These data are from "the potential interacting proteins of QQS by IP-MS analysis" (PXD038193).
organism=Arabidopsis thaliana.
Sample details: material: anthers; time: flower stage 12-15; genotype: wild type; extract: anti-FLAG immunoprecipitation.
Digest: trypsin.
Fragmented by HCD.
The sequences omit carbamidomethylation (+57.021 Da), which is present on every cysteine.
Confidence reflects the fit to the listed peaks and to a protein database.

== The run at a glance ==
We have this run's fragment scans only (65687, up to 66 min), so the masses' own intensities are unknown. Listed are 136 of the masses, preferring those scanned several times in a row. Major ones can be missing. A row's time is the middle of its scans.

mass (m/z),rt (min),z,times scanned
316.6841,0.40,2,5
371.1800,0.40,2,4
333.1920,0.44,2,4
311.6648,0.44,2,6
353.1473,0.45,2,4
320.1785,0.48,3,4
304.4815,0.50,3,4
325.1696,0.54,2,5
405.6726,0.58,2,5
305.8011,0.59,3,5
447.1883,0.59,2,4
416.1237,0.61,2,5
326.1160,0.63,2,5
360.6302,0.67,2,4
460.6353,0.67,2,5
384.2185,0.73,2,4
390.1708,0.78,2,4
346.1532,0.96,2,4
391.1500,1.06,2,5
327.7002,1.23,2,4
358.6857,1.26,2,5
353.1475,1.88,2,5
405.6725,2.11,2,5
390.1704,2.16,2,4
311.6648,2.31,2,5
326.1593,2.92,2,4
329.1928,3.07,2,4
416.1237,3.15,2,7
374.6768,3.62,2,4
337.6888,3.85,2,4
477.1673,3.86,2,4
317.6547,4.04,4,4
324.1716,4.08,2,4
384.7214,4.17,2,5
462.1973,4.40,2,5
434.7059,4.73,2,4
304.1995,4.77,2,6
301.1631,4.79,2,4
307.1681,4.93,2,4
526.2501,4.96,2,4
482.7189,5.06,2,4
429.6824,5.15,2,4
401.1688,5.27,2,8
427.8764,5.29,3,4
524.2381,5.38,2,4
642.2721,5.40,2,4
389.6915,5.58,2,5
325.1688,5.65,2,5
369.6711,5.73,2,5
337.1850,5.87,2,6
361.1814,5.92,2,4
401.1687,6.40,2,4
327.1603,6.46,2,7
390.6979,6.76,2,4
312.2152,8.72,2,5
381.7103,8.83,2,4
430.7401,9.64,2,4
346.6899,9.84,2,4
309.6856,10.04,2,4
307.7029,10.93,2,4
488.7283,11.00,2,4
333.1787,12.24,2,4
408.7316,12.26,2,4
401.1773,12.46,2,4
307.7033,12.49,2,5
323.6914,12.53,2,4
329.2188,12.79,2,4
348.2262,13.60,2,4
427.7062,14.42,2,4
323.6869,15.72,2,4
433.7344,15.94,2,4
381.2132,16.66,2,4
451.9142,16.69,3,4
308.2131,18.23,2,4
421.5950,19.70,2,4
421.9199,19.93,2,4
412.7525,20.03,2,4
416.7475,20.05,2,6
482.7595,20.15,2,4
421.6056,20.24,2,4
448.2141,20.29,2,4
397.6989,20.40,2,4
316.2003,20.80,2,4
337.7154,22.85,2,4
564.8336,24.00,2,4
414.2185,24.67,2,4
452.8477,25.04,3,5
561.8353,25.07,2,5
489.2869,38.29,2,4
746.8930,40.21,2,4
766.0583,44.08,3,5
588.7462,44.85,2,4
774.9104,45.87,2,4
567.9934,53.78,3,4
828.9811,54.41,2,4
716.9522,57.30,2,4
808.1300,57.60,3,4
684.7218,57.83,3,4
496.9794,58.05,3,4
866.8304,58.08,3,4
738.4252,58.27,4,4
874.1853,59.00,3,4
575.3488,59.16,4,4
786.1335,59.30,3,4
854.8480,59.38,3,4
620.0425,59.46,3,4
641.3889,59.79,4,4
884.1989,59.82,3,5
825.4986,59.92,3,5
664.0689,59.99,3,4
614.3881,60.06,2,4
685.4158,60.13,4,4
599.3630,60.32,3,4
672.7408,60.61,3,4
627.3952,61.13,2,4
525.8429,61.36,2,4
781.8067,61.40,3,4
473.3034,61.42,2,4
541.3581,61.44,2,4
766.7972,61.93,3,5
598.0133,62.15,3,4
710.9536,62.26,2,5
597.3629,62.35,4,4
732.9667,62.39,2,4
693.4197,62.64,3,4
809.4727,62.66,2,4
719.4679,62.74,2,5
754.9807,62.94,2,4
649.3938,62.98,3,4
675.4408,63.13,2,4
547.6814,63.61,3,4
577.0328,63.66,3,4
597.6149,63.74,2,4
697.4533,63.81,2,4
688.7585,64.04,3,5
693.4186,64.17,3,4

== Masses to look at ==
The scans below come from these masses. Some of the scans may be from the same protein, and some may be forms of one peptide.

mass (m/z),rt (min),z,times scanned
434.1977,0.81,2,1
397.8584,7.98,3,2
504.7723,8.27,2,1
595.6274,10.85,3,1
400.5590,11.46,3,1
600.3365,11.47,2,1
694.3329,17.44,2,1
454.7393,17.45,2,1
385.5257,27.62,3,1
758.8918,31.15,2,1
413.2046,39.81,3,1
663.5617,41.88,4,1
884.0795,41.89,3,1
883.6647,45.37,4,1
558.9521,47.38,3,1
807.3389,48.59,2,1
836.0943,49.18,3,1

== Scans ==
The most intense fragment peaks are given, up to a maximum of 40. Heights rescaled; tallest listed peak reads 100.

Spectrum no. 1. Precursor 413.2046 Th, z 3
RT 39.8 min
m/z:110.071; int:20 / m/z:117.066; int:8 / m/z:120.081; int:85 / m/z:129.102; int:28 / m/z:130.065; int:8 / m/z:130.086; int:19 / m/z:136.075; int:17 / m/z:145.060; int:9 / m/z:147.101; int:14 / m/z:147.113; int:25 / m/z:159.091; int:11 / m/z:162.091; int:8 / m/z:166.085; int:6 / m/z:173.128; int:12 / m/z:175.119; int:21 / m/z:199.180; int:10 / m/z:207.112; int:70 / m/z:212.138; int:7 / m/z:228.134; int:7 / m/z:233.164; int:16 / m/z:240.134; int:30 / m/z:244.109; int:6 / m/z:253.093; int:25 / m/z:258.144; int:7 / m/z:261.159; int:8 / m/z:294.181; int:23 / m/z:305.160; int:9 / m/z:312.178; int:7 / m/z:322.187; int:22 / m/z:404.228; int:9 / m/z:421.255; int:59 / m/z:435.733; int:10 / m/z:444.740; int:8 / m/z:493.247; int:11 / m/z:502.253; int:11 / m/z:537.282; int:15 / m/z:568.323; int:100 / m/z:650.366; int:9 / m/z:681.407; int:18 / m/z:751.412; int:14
Ranking:
- SFDHTLGWFK [high]
Peak annotations: 120.08 Imm-F, 207.11 a2, 129.10 y1-H2O, 147.11 y1, 253.09 internal-DH, 294.18 y2, 110.07 Imm-H, 130.09 y1-NH3, 537.28 y4, 751.41 y6, 493.25 y8-H2O(2+), 502.25 y8(2+), 159.09 Imm-W, 435.73 y7-H2O(2+), 650.37 y5, 444.74 y7(2+), 244.11 internal-GW

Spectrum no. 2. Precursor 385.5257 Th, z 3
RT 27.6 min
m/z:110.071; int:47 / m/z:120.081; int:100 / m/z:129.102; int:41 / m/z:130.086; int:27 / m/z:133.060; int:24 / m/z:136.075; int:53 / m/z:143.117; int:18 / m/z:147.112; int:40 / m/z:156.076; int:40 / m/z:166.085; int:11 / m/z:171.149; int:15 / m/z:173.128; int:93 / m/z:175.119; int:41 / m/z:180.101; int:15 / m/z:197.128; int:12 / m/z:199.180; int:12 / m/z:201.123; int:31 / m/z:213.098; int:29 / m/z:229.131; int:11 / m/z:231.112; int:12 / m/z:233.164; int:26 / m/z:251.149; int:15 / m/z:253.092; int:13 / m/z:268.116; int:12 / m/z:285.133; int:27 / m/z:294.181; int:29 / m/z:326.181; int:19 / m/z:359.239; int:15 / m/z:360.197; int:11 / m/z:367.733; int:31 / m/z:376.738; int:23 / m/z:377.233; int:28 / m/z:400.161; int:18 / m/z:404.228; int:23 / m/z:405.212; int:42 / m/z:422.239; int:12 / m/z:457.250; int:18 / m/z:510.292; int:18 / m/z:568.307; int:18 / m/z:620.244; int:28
Ranking:
- FHDYGLQFK [high]
Peak annotations: 120.08 Imm-F, 136.08 Imm-Y, 110.07 Imm-H, 405.21 y3-NH3, 129.10 y1-H2O, 147.11 y1, 294.18 y2, 620.24 b5, 130.09 y1-NH3, 285.13 b2, 404.23 y3-H2O, 400.16 b3, 422.24 y3

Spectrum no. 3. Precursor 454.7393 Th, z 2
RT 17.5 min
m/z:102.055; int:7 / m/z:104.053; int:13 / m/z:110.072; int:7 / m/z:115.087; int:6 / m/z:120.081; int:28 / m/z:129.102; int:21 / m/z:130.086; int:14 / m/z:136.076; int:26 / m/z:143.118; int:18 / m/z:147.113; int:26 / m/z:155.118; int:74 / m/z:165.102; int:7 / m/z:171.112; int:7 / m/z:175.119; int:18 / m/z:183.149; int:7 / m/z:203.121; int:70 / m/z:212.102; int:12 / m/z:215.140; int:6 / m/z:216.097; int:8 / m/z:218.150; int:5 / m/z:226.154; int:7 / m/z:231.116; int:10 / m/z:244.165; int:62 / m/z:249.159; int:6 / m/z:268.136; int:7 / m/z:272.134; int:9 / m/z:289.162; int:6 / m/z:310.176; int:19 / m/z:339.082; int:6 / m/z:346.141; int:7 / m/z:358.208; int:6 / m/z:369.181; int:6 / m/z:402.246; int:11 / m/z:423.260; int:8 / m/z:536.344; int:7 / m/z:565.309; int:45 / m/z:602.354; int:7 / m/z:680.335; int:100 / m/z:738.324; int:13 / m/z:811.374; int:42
Ranking:
- NEELLYK [fairly high]
Peak annotations: 136.08 Imm-Y, 147.11 y1, 129.10 y1-H2O, 310.18 y2, 130.09 y1-NH3, 423.26 y3, 216.10 a2, 536.34 y4, 102.06 Imm-E
Another precursor seems to contribute: VMDYINR (2+, m/z 455.73): 175.12 y1, 231.12 b2, 289.16 y2, 346.14 b3, 402.25 y3, 565.31 y4, 680.34 y5, 811.37 y6

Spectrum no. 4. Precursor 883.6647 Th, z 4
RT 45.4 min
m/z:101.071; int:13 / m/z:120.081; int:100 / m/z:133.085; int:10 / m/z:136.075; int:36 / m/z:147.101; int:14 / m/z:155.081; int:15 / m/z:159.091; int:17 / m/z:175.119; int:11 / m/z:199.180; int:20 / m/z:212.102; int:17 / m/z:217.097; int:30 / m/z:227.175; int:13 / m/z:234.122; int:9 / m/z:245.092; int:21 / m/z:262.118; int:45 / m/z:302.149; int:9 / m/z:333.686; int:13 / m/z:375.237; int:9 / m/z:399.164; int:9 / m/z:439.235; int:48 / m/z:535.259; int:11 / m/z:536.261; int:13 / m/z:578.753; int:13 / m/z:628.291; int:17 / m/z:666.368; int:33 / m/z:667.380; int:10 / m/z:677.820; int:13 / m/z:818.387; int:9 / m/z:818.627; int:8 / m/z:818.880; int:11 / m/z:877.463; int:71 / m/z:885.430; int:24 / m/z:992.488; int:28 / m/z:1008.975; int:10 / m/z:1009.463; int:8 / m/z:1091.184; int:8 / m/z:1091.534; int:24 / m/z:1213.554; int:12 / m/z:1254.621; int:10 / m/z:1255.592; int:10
Ranking:
- FNPGFSSDLNSHNVVFGDQSQYVDPNPGHSIR [fairly high]
Peak annotations: 120.08 Imm-F, 877.46 y8, 439.24 y8(2+), 262.12 b2, 136.08 Imm-Y, 666.37 y6, 992.49 y9, 245.09 b2-NH3, 212.10 internal-NP, 155.08 internal-PG, 101.07 Imm-Q, 333.69 y6(2+), 175.12 y1, 1254.62 y11, 234.12 a2, 375.24 y3, 818.39 y22(3+), 302.15 internal-PGF, 399.16 b4-NH3

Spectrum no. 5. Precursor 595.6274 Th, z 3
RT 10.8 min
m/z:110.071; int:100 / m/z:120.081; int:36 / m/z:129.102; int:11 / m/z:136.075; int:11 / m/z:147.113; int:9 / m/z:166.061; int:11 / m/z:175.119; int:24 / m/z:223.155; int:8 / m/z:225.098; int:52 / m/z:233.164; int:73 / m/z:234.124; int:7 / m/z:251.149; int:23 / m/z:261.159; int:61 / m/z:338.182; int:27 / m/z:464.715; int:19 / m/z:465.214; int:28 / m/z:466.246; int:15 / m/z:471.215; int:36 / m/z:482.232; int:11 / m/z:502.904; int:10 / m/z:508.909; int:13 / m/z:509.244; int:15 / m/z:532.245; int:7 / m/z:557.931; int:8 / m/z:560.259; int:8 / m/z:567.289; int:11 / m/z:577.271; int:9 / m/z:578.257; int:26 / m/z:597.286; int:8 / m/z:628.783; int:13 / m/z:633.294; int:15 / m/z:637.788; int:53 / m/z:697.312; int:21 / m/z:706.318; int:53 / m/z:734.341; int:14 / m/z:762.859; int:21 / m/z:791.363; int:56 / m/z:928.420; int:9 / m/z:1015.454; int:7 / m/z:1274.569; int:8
Ranking:
- LFIHSATSHGTTNNER [high]
Peak annotations: 110.07 Imm-H, 233.16 a2, 261.16 b2, 791.36 y7, 706.32 y13(2+), 637.79 y12(2+), 225.10 internal-HS, 471.22 y13(3+), 120.08 Imm-F, 338.18 internal-IHS, 175.12 y1, 251.15 internal-IH, 697.31 y13-H2O(2+), 762.86 y14(2+), 464.72 y8(2+), 633.29 y5, 509.24 y14(3+) isotope, 734.34 y6, 508.91 y14(3+), 628.78 y12-H2O(2+), 928.42 y8, 223.16 internal-IH-CO, 1274.57 y12, 557.93 y15(3+), 532.25 y4, 1015.45 y9

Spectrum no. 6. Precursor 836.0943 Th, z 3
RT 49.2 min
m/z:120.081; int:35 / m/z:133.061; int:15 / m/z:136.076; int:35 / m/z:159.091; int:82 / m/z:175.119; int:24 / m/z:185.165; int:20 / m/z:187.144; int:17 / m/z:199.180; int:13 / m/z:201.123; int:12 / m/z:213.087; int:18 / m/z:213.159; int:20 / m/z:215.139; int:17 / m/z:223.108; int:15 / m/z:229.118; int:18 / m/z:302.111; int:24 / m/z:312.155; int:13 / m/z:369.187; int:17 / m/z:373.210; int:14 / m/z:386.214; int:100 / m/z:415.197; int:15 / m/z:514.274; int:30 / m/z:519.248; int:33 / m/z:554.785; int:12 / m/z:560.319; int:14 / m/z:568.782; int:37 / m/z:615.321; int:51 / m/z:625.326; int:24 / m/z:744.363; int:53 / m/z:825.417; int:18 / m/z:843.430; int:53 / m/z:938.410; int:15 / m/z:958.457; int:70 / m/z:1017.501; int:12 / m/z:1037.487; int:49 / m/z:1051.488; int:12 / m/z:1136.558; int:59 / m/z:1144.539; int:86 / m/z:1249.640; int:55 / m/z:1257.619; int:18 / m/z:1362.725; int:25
Ranking:
- IVATHTDSPDVLIWDVETQPNR [high]
Peak annotations: 386.21 y3, 1144.54 y9, 159.09 Imm-W, 958.46 y8, 1136.56 b11, 1249.64 b12, 744.36 y6, 843.43 y7, 615.32 y5, 1037.49 b10, 568.78 b11(2+), 519.25 b10(2+), 514.27 y4, 1362.73 b13, 625.33 b12(2+), 302.11 internal-WD, 175.12 y1, 185.17 a2, 213.16 b2, 213.09 internal-PD, 1257.62 y10, 229.12 internal-VE, 825.42 b8, 369.19 y3-NH3, 415.20 internal-IWD, 312.16 internal-PDV, 201.12 internal-VE-CO

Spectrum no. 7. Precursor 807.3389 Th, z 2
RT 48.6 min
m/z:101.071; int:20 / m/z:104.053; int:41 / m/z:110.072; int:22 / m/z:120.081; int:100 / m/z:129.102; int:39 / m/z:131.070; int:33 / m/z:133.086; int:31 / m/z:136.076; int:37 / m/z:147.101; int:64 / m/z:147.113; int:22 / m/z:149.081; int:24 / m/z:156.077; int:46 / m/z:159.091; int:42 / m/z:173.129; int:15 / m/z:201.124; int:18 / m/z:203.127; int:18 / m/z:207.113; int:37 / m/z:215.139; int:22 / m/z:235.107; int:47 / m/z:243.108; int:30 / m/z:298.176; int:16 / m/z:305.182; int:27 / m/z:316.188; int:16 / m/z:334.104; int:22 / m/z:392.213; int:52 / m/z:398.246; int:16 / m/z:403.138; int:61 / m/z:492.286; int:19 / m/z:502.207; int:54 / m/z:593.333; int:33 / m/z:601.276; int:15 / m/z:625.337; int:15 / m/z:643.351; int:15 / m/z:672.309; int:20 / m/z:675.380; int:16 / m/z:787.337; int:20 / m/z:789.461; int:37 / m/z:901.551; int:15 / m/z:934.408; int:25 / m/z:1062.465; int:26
Ranking:
- FSMDAGAFDAVVCSH [high]
Peak annotations: 120.08 Imm-F, 403.14 y3, 502.21 y4, 235.11 b2, 156.08 y1, 104.05 Imm-M, 207.11 a2, 243.11 y2, 1062.47 y10, 934.41 y8, 110.07 Imm-H, 334.10 internal-SMD, 787.34 y7, 672.31 y6, 601.28 y5

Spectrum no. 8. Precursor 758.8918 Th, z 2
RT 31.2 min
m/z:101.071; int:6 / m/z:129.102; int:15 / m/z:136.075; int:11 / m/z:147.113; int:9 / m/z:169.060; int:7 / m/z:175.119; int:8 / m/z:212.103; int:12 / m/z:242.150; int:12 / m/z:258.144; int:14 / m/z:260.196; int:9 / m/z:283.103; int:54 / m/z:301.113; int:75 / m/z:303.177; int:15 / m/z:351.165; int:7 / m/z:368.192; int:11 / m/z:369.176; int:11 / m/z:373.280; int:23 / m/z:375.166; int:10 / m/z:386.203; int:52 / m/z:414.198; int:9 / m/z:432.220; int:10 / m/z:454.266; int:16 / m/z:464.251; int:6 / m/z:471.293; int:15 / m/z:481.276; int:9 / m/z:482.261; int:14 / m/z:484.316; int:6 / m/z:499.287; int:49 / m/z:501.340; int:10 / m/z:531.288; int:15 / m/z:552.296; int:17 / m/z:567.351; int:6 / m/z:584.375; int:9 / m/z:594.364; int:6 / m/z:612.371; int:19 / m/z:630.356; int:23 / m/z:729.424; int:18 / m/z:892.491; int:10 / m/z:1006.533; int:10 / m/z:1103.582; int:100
Ranking:
- EGNLPNYVVVEQR [high]
Peak annotations: 1103.58 y9, 301.11 b3, 283.10 b3-H2O, 386.20 a4, 630.36 y5, 729.42 y6, 552.30 y9(2+), 303.18 y2, 531.29 y4, 212.10 internal-PN, 136.08 Imm-Y, 432.22 y3, 892.49 y7, 1006.53 y8, 375.17 internal-PNY, 414.20 b4, 175.12 y1, 169.06 b2-H2O, 101.07 Imm-Q

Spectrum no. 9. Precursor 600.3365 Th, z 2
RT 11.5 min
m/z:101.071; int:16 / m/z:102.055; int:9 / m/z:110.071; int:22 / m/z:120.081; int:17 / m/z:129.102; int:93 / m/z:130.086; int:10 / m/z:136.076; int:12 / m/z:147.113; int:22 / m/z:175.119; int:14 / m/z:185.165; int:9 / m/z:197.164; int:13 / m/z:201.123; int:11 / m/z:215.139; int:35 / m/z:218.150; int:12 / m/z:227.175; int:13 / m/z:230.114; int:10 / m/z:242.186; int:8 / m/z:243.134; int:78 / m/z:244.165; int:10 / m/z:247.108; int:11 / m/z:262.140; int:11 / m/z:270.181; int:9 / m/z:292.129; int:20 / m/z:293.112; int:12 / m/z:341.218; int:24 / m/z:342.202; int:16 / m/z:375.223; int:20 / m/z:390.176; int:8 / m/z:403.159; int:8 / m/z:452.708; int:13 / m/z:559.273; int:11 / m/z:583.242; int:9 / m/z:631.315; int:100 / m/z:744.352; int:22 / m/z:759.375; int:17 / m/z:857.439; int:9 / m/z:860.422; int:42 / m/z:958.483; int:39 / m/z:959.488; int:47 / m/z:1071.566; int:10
Ranking:
- KITIGQGPEEK [fairly high]
Peak annotations: 129.10 y1-H2O, 958.48 y9, 744.35 y7, 147.11 y1, 101.07 Imm-Q, 559.27 y5, 130.09 y1-NH3, 1071.57 y10, 102.06 Imm-E, 857.44 y8, 242.19 b2

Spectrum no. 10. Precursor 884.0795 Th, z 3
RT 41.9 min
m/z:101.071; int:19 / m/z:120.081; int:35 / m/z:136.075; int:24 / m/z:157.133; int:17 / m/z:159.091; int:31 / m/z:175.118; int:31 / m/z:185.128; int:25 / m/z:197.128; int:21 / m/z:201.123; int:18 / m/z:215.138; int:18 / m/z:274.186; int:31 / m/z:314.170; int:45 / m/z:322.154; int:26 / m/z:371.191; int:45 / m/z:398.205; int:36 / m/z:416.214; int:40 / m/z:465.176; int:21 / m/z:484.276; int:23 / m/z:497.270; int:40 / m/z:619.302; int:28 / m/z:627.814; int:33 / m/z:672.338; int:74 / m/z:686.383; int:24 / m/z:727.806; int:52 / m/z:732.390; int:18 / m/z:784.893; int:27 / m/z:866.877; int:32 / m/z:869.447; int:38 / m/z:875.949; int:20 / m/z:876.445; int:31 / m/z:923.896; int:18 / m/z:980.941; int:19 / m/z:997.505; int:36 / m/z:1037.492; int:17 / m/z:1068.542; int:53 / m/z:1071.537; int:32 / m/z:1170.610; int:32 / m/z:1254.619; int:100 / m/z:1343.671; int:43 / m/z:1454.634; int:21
Ranking:
- WYDLLLNPANDDHPSHDVSEGQK [low]
Peak annotations: 1068.54 b9-H2O, 997.51 b8-H2O, 866.88 y16(2+), 159.09 Imm-W, 322.15 a2, 136.08 Imm-Y, 465.18 b3, 101.07 Imm-Q, 923.90 y17(2+)
Another precursor seems to contribute: SLNTVWAQHLSEEVR (2+, m/z 884.95): 175.12 y1, 201.12 b2, 274.19 y2, 416.21 b4, 619.30 y5, 732.39 y6, 869.45 y7, 1254.62 y10

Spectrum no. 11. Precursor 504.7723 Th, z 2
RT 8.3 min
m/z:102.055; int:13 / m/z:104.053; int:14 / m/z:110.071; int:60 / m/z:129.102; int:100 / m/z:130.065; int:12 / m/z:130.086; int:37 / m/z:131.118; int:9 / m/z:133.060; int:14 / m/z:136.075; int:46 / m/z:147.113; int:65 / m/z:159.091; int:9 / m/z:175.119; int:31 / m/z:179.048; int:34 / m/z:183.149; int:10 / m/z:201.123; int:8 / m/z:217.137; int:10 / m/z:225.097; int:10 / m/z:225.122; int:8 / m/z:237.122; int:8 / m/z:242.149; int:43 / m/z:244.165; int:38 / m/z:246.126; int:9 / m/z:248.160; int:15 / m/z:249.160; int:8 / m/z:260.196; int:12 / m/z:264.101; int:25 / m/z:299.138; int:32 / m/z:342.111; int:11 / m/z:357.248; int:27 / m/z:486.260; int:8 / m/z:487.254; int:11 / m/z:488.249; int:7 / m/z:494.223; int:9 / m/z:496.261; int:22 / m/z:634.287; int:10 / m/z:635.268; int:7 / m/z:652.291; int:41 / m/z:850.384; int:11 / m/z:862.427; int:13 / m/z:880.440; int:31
Ranking:
- KGSESYPIK [high]
Peak annotations: 129.10 y1-H2O, 147.11 y1, 136.08 Imm-Y, 652.29 b6, 130.09 y1-NH3, 880.44 y8, 357.25 y3, 496.26 parent-NH3(2+), 102.06 Imm-E, 862.43 b8, 260.20 y2, 634.29 b6-H2O, 635.27 b6-NH3

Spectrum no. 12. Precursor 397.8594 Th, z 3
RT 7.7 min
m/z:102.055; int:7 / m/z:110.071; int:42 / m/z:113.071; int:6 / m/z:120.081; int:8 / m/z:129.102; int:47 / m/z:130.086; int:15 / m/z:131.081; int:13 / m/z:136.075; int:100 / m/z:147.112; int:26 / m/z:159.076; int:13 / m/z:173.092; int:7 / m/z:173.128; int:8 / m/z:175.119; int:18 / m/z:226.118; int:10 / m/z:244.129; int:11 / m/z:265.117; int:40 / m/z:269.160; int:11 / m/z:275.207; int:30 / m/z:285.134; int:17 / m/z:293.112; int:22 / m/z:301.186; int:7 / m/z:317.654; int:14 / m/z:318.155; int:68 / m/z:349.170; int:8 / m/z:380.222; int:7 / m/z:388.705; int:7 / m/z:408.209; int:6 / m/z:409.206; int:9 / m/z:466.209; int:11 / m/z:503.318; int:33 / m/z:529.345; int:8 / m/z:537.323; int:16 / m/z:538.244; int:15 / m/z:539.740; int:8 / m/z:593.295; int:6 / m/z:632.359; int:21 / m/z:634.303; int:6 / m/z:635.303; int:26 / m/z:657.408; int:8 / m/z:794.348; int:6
Ranking:
- IFHETSQSDK [high]
Peak annotations: 129.10 y1-H2O, 110.07 Imm-H, 147.11 y1, 130.09 y1-NH3, 244.13 y2-H2O, 466.21 y8(2+), 539.74 y9(2+), 349.17 y3, 120.08 Imm-F, 102.06 Imm-E, 794.35 y7

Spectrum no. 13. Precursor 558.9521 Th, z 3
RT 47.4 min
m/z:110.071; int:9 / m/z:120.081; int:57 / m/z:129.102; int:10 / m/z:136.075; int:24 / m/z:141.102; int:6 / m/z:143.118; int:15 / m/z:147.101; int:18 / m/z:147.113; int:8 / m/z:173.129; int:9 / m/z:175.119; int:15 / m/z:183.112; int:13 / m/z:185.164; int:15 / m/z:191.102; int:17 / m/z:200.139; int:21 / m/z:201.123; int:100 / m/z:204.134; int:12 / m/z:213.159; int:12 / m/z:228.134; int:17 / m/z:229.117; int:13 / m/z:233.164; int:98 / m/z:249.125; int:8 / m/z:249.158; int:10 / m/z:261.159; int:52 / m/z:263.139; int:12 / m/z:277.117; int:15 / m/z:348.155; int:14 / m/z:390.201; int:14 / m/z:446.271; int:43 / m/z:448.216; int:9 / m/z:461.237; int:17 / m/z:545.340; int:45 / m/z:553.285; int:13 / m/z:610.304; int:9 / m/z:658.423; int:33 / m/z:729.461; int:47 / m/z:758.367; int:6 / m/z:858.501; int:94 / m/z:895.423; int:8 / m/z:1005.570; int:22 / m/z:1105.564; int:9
Ranking:
- DLNINPLHYDLYGK [high]
Peak annotations: 201.12 a2, 136.08 Imm-Y, 553.29 y9(2+), 229.12 b2, 204.13 y2, 129.10 y1-H2O, 110.07 Imm-H, 1105.56 y9, 448.22 y7(2+), 610.30 y10(2+), 895.42 y7, 147.11 y1, 758.37 y6

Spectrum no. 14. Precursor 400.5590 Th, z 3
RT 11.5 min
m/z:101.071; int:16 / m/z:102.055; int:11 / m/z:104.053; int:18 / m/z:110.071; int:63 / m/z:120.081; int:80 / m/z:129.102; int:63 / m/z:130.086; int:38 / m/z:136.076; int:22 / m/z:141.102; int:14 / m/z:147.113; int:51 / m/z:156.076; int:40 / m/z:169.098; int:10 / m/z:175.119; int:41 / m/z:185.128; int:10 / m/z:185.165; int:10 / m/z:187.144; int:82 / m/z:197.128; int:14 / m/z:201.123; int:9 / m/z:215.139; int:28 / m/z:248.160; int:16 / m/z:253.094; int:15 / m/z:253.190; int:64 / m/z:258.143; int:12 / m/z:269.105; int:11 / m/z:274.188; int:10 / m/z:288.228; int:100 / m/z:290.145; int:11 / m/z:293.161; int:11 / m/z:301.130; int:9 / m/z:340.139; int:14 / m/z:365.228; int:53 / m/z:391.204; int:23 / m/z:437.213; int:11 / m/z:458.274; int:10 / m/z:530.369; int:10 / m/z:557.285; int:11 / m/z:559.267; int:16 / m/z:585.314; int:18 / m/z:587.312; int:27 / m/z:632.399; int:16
Ranking:
- KITIGQGPEEK [low]
Peak annotations: 129.10 y1-H2O, 147.11 y1, 130.09 y1-NH3, 101.07 Imm-Q, 559.27 y5, 258.14 y2-H2O, 102.06 Imm-E

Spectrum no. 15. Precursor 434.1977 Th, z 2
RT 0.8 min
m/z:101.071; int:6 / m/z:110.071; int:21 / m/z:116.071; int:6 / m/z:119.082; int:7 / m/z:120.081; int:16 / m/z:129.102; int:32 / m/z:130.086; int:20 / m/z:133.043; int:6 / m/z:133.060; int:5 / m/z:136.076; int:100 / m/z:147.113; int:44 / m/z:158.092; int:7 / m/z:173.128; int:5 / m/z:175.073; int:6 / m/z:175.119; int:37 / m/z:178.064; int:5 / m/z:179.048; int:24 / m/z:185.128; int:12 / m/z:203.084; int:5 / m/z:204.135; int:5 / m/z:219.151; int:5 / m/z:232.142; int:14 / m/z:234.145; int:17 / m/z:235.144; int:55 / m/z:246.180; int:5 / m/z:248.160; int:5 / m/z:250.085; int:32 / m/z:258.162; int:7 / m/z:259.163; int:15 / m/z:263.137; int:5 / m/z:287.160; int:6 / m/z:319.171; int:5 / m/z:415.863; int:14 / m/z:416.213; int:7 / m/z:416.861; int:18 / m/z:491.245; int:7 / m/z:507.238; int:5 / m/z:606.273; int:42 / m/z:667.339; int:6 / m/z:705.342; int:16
Ranking:
- TCVSDASK [fairly high]
Peak annotations: 147.11 y1, 129.10 y1-H2O, 130.09 y1-NH3, 234.15 y2, 133.04 Imm-C(cam), 507.24 y5

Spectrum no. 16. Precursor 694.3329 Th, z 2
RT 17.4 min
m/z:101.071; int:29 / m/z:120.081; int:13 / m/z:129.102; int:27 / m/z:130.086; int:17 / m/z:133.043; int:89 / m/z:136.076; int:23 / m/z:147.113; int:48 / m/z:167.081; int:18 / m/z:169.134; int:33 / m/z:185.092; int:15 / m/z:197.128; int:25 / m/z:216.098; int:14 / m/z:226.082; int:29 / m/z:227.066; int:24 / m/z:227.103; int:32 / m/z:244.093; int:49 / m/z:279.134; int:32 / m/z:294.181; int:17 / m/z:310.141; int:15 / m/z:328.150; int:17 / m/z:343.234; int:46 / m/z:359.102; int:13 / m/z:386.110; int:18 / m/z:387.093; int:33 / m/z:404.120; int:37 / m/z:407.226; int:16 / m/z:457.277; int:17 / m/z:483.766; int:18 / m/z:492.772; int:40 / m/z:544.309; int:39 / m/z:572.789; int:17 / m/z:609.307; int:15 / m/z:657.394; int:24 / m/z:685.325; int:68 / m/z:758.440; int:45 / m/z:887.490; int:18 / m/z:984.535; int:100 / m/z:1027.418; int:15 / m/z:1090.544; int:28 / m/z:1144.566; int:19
Ranking:
- QDCPETLSNPVK [high]
Peak annotations: 984.54 y9, 133.04 Imm-C(cam), 685.33 parent-H2O(2+), 244.09 b2, 147.11 y1, 343.23 y3, 758.44 y7, 492.77 y9(2+), 544.31 y5, 404.12 b3, 169.13 internal-PV-CO, 387.09 b3-NH3, 227.10 internal-PE, 101.07 a1, 226.08 b2-H2O, 129.10 y1-H2O, 197.13 internal-PV, 227.07 b2-NH3, 657.39 y6, 1144.57 y10, 887.49 y8, 386.11 b3-H2O, 483.77 y9-H2O(2+), 457.28 y4, 130.09 y1-NH3, 572.79 y10(2+), 328.15 internal-PET, 310.14 internal-PET-H2O, 1027.42 b9-H2O, 216.10 a2

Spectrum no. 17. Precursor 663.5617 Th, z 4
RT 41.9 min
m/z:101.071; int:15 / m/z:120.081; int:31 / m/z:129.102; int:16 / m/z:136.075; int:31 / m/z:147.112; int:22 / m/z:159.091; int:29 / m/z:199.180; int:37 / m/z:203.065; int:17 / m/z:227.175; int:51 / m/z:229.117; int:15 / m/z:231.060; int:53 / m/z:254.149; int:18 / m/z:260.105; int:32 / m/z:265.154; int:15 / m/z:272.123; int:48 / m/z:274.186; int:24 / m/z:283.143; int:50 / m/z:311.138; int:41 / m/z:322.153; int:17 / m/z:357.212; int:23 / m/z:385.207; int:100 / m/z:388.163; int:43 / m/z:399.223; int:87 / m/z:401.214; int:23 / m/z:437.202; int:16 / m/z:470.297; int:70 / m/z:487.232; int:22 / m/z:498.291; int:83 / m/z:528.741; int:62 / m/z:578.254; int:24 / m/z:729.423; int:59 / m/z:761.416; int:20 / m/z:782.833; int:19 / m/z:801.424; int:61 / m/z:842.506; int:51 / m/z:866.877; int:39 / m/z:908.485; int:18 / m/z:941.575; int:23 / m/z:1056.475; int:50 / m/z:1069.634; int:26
Ranking:
- WYDLLLNPANDDHPSHDVSEGQK isolated at M+1 [low]
Peak annotations: 866.88 y16(2+), 136.08 Imm-Y, 159.09 Imm-W, 578.25 b4, 147.11 y1, 782.83 y14(2+), 322.15 a2, 129.10 y1-H2O, 101.07 Imm-Q

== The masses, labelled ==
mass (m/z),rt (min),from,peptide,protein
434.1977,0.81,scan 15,TCVSDASK,NPC5
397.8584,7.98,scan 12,IFHETSQSDK,THFS
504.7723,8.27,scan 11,KGSESYPIK,NPC5
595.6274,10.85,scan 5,LFIHSATSHGTTNNER,NPC5
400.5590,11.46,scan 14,KITIGQGPEEK (uncertain),"THFS, if the peptide is right"
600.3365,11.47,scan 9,KITIGQGPEEK,THFS
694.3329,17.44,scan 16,QDCPETLSNPVK,NPC5
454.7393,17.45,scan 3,NEELLYK,NPC5
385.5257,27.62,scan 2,FHDYGLQFK,NPC5
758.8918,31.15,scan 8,EGNLPNYVVVEQR,NPC5
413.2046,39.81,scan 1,SFDHTLGWFK,NPC5 (or a close relative)
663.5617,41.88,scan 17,WYDLLLNPANDDHPSHDVSEGQK isolated at M+1 (uncertain),"NPC5, if the peptide is right"
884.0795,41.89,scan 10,WYDLLLNPANDDHPSHDVSEGQK (uncertain),"NPC5, if the peptide is right"
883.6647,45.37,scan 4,FNPGFSSDLNSHNVVFGDQSQYVDPNPGHSIR,NPC5
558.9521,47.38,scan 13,DLNINPLHYDLYGK,THFS
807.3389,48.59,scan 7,FSMDAGAFDAVVCSH,THFS
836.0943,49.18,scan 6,IVATHTDSPDVLIWDVETQPNR,MSI4

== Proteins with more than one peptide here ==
- Scans 1, 2, 3, 4, 5, 8, 11, 15 and 16: 9 peptides of Non-specific phospholipase C5 (NPC5, Q9S816). These scans cover residues 6-14, 25-34, 50-81, 162-177, 225-233, 238-250, 404-415, 447-453 and 458-465 of its 521 residues. 1 of the peptides could also come from a close relative. Scans 10 and 17 may belong here too.
- Scans 7, 9, 12 and 13: 4 peptides of Formate--tetrahydrofolate ligase (THFS, Q9SPK5). These scans cover residues 35-48, 162-171, 242-252 and 472-486 of its 634 residues. Scan 14 may belong here too.